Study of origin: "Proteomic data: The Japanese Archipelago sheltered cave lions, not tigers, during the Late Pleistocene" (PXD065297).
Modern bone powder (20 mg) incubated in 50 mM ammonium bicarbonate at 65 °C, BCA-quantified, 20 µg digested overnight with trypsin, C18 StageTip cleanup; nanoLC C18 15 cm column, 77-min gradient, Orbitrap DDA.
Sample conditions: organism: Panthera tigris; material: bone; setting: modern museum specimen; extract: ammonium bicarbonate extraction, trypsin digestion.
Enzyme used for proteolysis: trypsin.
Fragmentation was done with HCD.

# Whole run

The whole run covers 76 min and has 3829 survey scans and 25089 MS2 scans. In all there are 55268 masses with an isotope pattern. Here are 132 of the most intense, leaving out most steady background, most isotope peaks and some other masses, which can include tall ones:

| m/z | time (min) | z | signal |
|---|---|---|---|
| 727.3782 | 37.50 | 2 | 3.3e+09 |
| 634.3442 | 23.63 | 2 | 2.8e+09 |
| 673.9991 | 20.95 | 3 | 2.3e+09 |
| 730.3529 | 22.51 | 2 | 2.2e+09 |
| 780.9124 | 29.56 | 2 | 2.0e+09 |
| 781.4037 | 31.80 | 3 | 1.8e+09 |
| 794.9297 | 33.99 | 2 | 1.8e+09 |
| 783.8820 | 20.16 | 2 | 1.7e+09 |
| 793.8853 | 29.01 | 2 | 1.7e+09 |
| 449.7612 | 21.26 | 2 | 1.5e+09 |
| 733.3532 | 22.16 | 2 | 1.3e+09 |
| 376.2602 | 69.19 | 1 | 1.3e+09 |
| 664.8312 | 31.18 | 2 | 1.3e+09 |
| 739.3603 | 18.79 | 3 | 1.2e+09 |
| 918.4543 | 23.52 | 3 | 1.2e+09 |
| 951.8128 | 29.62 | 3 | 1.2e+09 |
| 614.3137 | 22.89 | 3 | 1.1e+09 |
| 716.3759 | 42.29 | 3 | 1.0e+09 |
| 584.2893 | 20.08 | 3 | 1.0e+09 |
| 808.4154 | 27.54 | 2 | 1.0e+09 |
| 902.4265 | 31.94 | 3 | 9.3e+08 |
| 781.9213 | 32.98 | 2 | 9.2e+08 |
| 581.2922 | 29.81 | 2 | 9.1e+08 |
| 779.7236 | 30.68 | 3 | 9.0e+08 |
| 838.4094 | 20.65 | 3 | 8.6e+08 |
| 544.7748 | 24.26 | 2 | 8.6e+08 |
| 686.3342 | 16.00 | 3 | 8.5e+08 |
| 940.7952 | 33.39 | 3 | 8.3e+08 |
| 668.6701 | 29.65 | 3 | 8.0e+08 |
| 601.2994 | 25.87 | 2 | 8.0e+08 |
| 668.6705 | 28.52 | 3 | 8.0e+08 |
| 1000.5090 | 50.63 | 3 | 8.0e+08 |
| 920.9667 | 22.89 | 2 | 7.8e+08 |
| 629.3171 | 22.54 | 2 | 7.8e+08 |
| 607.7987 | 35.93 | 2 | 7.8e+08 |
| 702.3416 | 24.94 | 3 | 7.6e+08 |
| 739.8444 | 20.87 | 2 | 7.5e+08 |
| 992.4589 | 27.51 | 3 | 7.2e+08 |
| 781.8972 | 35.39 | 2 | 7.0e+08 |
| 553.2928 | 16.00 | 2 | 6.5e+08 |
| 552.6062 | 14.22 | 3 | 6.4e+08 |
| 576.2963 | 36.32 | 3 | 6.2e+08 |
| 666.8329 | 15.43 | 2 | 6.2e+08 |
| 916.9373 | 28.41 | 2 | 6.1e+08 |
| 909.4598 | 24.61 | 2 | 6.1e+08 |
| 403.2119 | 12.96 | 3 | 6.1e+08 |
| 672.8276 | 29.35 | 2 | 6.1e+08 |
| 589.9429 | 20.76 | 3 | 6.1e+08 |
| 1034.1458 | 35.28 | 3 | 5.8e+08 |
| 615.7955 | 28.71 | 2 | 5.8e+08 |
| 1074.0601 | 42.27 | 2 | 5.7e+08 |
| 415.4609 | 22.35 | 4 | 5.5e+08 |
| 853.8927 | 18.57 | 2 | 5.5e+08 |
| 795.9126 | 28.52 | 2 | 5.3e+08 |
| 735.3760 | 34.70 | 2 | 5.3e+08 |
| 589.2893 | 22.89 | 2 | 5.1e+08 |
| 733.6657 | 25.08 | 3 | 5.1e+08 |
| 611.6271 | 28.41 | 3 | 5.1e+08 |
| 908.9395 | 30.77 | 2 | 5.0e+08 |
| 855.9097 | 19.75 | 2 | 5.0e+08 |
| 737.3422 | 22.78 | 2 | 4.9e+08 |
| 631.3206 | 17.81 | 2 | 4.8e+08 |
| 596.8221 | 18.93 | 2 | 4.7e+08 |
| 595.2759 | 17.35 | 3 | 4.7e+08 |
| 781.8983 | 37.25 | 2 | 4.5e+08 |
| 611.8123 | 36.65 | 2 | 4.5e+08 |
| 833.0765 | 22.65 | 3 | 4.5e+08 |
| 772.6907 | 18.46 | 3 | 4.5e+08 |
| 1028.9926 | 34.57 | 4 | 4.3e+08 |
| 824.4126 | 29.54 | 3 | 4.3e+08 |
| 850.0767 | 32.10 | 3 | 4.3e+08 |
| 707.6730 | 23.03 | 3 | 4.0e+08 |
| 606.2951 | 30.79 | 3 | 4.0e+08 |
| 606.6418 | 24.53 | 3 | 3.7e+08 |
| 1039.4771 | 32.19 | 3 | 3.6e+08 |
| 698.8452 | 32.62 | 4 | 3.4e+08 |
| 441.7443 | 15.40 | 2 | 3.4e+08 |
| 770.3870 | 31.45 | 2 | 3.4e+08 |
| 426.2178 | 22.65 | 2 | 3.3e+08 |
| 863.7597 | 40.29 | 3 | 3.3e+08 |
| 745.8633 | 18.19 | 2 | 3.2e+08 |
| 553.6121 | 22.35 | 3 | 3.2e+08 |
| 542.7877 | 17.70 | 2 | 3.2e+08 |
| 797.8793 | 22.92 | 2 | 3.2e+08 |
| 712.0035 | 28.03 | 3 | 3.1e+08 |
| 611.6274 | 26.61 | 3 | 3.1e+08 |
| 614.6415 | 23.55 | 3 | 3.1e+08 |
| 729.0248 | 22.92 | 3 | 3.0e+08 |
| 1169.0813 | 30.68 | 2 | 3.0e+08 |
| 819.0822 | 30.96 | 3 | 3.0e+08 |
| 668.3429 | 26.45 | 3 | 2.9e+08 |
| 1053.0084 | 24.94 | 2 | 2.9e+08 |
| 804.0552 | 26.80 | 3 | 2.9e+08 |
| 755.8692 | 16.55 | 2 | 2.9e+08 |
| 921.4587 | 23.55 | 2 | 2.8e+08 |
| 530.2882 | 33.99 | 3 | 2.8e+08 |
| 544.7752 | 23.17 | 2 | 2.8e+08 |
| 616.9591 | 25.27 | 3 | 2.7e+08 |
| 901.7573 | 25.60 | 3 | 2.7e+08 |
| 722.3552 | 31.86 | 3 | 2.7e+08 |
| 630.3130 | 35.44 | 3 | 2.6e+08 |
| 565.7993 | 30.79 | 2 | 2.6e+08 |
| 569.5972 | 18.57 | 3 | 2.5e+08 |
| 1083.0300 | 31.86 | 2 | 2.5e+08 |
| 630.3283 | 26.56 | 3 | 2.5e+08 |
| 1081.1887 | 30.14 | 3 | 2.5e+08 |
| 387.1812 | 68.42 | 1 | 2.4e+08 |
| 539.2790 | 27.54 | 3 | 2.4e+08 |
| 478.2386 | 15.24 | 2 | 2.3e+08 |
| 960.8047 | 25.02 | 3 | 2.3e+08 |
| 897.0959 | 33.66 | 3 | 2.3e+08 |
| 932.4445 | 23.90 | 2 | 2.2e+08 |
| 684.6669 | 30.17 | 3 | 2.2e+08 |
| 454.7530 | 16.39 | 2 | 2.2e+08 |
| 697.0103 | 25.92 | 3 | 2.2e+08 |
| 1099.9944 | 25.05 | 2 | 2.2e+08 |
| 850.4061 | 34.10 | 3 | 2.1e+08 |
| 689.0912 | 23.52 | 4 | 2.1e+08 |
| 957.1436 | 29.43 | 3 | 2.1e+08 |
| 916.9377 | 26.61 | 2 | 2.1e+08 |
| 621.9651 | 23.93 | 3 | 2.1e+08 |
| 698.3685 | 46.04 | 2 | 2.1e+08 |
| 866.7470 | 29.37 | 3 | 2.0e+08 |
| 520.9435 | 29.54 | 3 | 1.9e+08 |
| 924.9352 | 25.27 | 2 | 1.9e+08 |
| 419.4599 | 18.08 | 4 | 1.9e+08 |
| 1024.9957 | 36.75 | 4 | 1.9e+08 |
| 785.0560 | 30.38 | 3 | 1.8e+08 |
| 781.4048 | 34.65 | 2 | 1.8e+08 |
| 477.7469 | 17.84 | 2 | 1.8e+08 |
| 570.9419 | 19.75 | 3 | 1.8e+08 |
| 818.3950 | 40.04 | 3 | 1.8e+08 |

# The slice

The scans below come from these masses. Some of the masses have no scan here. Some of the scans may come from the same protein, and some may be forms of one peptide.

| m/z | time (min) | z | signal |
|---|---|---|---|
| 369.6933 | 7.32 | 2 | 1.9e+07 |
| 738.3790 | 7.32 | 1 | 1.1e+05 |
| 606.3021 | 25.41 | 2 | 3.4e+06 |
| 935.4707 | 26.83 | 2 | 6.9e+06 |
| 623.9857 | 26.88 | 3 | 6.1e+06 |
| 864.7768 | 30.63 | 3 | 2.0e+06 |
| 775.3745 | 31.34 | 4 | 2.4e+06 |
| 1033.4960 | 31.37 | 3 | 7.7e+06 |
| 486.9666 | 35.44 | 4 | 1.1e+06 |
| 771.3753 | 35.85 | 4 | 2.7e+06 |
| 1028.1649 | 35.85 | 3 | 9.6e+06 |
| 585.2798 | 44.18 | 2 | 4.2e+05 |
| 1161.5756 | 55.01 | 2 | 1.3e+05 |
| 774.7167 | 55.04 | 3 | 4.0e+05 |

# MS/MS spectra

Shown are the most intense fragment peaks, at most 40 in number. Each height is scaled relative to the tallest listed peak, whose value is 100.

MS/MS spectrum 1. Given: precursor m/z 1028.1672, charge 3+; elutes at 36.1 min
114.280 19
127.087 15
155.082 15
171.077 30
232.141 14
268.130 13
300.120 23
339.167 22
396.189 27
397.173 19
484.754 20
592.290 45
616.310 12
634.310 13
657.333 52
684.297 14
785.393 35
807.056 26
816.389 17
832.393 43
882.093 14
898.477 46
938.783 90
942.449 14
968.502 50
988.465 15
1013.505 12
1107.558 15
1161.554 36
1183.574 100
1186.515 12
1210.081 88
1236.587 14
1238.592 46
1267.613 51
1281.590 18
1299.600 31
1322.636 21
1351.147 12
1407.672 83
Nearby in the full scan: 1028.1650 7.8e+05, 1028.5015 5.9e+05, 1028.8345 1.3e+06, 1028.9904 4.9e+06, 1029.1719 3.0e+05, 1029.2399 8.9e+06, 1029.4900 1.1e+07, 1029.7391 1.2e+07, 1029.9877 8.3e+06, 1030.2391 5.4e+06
Fragment ions:
968.50,y_10
484.75,y_10^2
1267.61,y_13
634.31,y_13^2
832.39,y_17^2
988.47,y_21^2
155.08,b_2
1107.56,b_12
127.09,a_2
Possible identities:
- GPQGLQGQQGGVGPTGPP(ox)GEP(ox)GEP(ox)GPMGPIGAR: 30%
- another sequence or form: 70%
Protein: Collagen type V alpha 2 chain (COL5A2, A0A8C8Y1Z2, Panthera leo), if the peptide is right

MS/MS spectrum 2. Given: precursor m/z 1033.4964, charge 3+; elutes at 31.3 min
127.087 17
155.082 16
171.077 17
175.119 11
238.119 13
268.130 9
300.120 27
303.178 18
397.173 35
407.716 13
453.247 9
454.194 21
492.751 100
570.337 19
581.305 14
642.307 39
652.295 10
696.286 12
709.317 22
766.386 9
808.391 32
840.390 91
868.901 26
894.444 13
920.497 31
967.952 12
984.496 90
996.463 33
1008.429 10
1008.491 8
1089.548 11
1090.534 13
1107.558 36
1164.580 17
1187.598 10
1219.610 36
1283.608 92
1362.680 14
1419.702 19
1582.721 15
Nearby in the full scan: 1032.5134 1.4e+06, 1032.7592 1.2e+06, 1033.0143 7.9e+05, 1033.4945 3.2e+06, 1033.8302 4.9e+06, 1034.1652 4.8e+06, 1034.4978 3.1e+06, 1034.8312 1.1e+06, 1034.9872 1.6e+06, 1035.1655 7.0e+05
Fragment ions:
175.12,y_1
303.18,y_3
570.34,y_6
407.72,y_8^2
984.50,y_10
492.75,y_10^2
1283.61,y_13
642.31,y_13^2
1582.72,y_16
840.39,y_17^2
868.90,y_18^2
967.95,y_20^2
996.46,y_21^2
155.08,b_2
453.25,b_5
581.31,b_6
766.39,b_8
894.44,b_9
1008.49,b_11
1107.56,b_12
1164.58,b_13
1362.68,b_15
1419.70,b_16
920.50,y_10-64
1219.61,y_13-64
808.39,y_17-64^2
1089.55,b_12-18
1090.53,b_12-17
127.09,a_2
171.08,int P(ox)G
268.13,int GPP(ox)
300.12,int P(ox)GE
397.17,int PP(ox)GE
Possible identities:
- GPQGLQGQQGGVGPTGPP(ox)GEP(ox)GEP(ox)GPM(ox)GPIGAR: 50%
- GPQGLQGQQGGVGPTGPP(ox)GEP(ox)GEP(ox)GP(ox)MGPIGAR: 20%
- another sequence or form: 30%
Protein: Collagen type V alpha 2 chain (COL5A2, A0A8C8Y1Z2, Panthera leo), if the peptide is right

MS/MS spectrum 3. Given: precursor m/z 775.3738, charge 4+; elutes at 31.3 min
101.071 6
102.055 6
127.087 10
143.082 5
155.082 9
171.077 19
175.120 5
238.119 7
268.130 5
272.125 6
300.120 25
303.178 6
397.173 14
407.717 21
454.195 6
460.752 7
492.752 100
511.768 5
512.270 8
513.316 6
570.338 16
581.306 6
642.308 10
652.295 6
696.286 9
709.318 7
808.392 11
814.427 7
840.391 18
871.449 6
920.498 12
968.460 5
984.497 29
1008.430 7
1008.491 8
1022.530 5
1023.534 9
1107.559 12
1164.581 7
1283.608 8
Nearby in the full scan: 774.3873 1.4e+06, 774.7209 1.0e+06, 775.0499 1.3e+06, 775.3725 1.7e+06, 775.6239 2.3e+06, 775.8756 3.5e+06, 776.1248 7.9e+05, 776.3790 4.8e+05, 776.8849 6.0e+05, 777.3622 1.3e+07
Fragment ions:
175.12,y_1
303.18,y_3
513.32,y_5
570.34,y_6
814.43,y_8
407.72,y_8^2
871.45,y_9
984.50,y_10
492.75,y_10^2
1283.61,y_13
642.31,y_13^2
840.39,y_17^2
155.08,b_2
581.31,b_6
1008.49,b_11
1107.56,b_12
1164.58,b_13
920.50,y_10-64
460.75,y_10-64^2
808.39,y_17-64^2
127.09,a_2
143.08,int P(ox)G-28
171.08,int P(ox)G
268.13,int GPP(ox)
300.12,int P(ox)GE
397.17,int PP(ox)GE
101.07,imm. Q
102.06,imm. E
Possible identities:
- GPQGLQGQQGGVGPTGPP(ox)GEP(ox)GEP(ox)GPM(ox)GPIGAR: 25%
- GPQGLQGQQGGVGPTGPP(ox)GEP(ox)GEP(ox)GP(ox)MGPIGAR: 10%
- another sequence or form: 65%
Protein: Collagen type V alpha 2 chain (COL5A2, A0A8C8Y1Z2, Panthera leo), if the peptide is right

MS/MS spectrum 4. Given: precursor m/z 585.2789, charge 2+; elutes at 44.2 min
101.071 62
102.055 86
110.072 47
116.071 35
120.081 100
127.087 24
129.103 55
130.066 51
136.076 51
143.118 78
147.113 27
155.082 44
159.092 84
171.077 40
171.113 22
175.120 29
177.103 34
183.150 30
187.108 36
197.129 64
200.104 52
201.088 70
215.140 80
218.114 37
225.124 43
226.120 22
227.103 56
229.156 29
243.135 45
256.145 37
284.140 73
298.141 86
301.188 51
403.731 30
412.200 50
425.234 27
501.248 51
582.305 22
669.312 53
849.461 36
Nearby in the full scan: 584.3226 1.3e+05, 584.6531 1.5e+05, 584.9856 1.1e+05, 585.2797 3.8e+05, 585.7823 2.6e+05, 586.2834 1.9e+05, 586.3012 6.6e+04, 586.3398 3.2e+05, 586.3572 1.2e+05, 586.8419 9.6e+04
Fragment ions:
218.11,y_2
501.25,y_4
243.14,b_2
669.31,b_6
200.10,y_2-18
201.09,y_2-17
225.12,b_2-18
102.06,a_1
215.14,a_2
298.14,int PEA
412.20,int PWQ
101.07,imm. Q
159.09,imm. W
Possible identities:
- ELEPEAPWQA: 60%
- another sequence or form: 40%
Protein: Apolipoprotein E (APOE, A0A9W2VS78, Panthera pardus), if the peptide is right

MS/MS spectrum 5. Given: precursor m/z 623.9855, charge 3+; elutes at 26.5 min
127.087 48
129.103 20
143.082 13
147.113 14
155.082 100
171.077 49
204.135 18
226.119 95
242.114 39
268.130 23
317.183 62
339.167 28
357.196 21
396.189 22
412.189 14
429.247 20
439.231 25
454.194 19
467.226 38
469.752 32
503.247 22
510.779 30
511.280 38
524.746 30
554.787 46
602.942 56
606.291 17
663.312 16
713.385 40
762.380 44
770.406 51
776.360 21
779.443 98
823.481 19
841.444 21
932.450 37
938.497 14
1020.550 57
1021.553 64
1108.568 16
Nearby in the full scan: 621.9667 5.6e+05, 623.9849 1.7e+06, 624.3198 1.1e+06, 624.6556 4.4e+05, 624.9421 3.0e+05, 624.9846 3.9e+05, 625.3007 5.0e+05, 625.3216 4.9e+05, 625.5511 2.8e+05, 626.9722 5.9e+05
Fragment ions:
147.11,y_1
204.14,y_2
317.18,y_3
503.25,y_5
713.39,y_7
357.20,y_7^2
770.41,y_8
841.44,y_9
938.50,y_10
469.75,y_10^2
1108.57,y_12
554.79,y_12^2
762.38,b_9
932.45,b_11
129.10,a_2
226.12,int GPA
242.11,int P(ox)GA
268.13,int GPP(ox)
339.17,int PP(ox)GA
396.19,int P(ox)GPAG
Possible identities:
- VGPP(ox)GPP(ox)GAP(ox)GPAGPLGEP(ox)GK: 30%
- another sequence or form: 70%
Protein: Collagen type V alpha 2 chain (COL5A2, A0A8C8Y1Z2, Panthera leo), if the peptide is right

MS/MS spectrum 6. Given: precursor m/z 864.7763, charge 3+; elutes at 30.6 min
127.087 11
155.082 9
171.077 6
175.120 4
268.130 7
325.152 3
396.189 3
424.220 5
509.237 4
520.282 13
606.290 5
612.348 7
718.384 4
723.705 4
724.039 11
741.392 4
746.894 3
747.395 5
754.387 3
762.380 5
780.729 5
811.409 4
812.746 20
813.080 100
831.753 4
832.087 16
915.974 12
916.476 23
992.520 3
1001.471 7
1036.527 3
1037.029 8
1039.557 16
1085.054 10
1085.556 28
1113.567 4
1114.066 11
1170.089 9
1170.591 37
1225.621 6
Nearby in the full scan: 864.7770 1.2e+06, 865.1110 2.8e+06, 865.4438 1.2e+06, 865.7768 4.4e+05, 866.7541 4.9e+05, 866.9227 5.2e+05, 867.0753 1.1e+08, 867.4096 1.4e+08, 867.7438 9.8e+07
Fragment ions:
175.12,y_1
612.35,y_6
741.39,y_7
1039.56,y_10
520.28,y_10^2
1225.62,y_12
718.38,y_14^2
746.89,y_15^2
915.97,y_19^2
1036.53,y_22^2
1085.05,y_23^2
1113.57,y_24^2
1170.09,y_25^2
812.75,y_26^3
831.75,y_27^3
424.22,b_5
762.38,b_9
268.13,int GPP(ox)
325.15,int GPP(ox)G
396.19,int P(ox)GPAG
509.24,int P(ox)GPP(ox)GA
747.40,y_15^2 M+1
916.48,y_19^2 M+1
1037.03,y_22^2 M+1
Possible identities:
- VGPP(ox)GPP(ox)GAP(ox)GPAGPLGEP(ox)GKEGPP(ox)GLR: 35%
- another sequence or form: 65%
Protein: Collagen type V alpha 2 chain (COL5A2, A0A8C8Y1Z2, Panthera leo), if the peptide is right

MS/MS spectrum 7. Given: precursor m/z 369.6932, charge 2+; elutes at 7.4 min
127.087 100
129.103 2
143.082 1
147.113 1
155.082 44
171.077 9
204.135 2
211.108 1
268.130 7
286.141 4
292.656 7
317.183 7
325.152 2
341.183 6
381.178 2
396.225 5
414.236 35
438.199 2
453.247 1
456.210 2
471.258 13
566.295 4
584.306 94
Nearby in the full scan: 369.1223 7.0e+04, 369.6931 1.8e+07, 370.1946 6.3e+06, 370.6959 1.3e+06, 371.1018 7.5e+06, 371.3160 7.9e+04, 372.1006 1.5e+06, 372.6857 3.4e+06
Fragment ions:
147.11,y_1
204.14,y_2
584.31,y_6
292.66,y_6^2
341.18,y_7^2
155.08,b_2
438.20,b_5
129.10,y_1-18
566.30,y_6-18
127.09,a_2
381.18,int PEGP
Possible identities:
- GPEGPPGK: 95%
Protein: Collagen type V alpha 2 chain (COL5A2, A0A8C8Y1Z2, Panthera leo)

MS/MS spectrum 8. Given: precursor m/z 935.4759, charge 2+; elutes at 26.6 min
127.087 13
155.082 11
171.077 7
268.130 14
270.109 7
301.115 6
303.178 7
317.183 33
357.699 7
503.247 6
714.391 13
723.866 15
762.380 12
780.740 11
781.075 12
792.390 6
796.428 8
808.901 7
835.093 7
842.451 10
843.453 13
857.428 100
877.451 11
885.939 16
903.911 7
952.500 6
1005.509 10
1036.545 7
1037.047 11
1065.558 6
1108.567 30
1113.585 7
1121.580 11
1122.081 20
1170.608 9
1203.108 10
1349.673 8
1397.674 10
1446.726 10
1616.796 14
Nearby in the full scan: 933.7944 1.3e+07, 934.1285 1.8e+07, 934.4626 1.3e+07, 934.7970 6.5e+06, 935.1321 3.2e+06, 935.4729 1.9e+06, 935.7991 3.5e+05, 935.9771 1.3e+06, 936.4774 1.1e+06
Fragment ions:
317.18,y_3
503.25,y_5
1108.57,y_12
1349.67,y_15
1446.73,y_16
723.87,y_16^2
1616.80,y_18
808.90,y_18^2
857.43,y_19^2
885.94,y_20^2
762.38,b_9
127.09,int GP-28
155.08,int GP
171.08,int P(ox)G
268.13,int GPP(ox)
Possible identities:
- VGPP(ox)GPP(ox)GAP(ox)GPAGPLGEP(ox)GK: 35%
- another sequence or form: 65%
Protein: Collagen type V alpha 2 chain (COL5A2, A0A8C8Y1Z2, Panthera leo), if the peptide is right

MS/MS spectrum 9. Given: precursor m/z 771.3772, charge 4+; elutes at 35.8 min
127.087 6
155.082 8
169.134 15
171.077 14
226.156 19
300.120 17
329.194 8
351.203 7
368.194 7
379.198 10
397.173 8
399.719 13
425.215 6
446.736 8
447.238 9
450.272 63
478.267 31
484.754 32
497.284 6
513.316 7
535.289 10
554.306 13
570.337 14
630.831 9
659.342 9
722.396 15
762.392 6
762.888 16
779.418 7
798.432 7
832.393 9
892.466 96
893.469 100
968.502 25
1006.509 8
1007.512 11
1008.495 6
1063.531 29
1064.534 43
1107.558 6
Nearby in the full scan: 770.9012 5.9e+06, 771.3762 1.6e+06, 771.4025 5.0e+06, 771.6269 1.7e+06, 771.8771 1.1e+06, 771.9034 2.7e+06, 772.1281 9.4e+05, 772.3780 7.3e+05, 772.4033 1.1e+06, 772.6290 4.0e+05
Fragment ions:
513.32,y_5
570.34,y_6
798.43,y_8
399.72,y_8^2
968.50,y_10
484.75,y_10^2
832.39,y_17^2
155.08,b_2
1008.50,b_11
1107.56,b_12
127.09,a_2
Possible identities:
- GPQGLQGQQGGVGPTGPP(ox)GEP(ox)GEP(ox)GPMGPIGAR: 30%
- another sequence or form: 70%
Protein: Collagen type V alpha 2 chain (COL5A2, A0A8C8Y1Z2, Panthera leo), if the peptide is right

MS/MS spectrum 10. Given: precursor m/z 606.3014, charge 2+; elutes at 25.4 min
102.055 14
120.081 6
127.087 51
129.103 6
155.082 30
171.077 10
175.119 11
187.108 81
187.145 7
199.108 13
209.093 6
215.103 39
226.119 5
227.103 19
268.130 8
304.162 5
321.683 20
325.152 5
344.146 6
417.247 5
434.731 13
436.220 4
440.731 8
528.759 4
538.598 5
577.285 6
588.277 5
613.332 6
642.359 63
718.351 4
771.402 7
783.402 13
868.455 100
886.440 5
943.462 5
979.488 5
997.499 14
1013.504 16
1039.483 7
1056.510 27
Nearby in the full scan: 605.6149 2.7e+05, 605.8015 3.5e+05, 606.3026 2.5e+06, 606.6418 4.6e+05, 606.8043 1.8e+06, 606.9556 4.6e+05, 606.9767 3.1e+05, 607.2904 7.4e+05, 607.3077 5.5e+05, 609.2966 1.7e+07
Fragment ions:
175.12,y_1
304.16,y_2
417.25,y_3
642.36,y_5
321.68,y_5^2
771.40,y_6
868.46,y_7
434.73,y_7^2
997.50,y_8
215.10,b_2
344.15,b_3
979.49,y_8-18
187.11,a_2
199.11,int EP-28
209.09,int EP-18
226.12,int PQ
227.10,int EP
102.06,imm. E
Possible identities:
- DVEPEPQLER: 99%
Protein: Apolipoprotein E (APOE, A0A9W2VS78, Panthera pardus)

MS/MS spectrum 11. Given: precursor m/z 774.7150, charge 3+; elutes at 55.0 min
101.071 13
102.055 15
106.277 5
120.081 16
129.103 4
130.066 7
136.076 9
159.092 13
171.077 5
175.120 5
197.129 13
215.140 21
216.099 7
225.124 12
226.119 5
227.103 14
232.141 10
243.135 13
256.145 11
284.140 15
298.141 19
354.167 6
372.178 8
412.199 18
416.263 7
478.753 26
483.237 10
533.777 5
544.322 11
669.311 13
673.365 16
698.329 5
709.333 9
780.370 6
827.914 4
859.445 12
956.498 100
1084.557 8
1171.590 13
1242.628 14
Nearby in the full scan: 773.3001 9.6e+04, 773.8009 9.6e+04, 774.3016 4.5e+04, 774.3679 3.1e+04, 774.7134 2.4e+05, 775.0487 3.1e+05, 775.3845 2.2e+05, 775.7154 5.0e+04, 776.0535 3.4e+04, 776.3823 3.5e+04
Fragment ions:
175.12,y_1
232.14,y_2
416.26,y_4
544.32,y_5
673.37,y_6
859.45,y_7
956.50,y_8
478.75,y_8^2
1084.56,y_9
1171.59,y_10
1242.63,y_11
243.14,b_2
372.18,b_3
669.31,b_6
533.78,y_9-18^2
225.12,b_2-18
354.17,b_3-18
102.06,a_1
215.14,a_2
216.10,int SQ
226.12,int QP
227.10,int EP
256.15,int PW-28
284.14,int PW
298.14,int PEA
412.20,int PWQ
483.24,int APWQ
698.33,int PWQASQ
709.33,int PEAPWQ
101.07,imm. Q
159.09,imm. W
Possible identities:
- ELEPEAPWQASQPWEQALGR: 99%
Protein: Apolipoprotein E (APOE, A0A9W2VS78, Panthera pardus)

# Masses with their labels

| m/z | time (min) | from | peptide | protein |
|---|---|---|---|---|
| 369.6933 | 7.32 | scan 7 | GPEGPPGK | COL5A2 |
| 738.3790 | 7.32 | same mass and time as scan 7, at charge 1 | GPEGPPGK | COL5A2 |
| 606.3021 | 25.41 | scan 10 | DVEPEPQLER | APOE |
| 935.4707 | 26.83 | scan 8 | VGPP(ox)GPP(ox)GAP(ox)GPAGPLGEP(ox)GK (only a guess) | COL5A2, if the peptide is right |
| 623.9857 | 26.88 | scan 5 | VGPP(ox)GPP(ox)GAP(ox)GPAGPLGEP(ox)GK (only a guess) | COL5A2, if the peptide is right |
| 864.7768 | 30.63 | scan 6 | VGPP(ox)GPP(ox)GAP(ox)GPAGPLGEP(ox)GKEGPP(ox)GLR (only a guess) | COL5A2, if the peptide is right |
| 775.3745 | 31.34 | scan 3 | GPQGLQGQQGGVGPTGPP(ox)GEP(ox)GEP(ox)GPM(ox)GPIGAR (only a guess) | COL5A2, if the peptide is right |
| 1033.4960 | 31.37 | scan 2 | GPQGLQGQQGGVGPTGPP(ox)GEP(ox)GEP(ox)GPM(ox)GPIGAR (uncertain) | COL5A2, if the peptide is right |
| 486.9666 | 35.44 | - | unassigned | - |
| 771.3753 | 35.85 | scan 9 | GPQGLQGQQGGVGPTGPP(ox)GEP(ox)GEP(ox)GPMGPIGAR (only a guess) | COL5A2, if the peptide is right |
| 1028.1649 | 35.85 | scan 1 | GPQGLQGQQGGVGPTGPP(ox)GEP(ox)GEP(ox)GPMGPIGAR (only a guess) | COL5A2, if the peptide is right |
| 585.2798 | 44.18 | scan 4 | ELEPEAPWQA (uncertain) | APOE, if the peptide is right |
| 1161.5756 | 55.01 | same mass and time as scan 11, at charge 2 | ELEPEAPWQASQPWEQALGR | APOE |
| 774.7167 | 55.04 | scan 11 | ELEPEAPWQASQPWEQALGR | APOE |

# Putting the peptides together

- Scans 10 and 11: 2 peptides of Apolipoprotein E (APOE, A0A9W2VS78, Panthera pardus). These scans cover residues 19-48 of its 305 residues. Scan 4 may belong here too.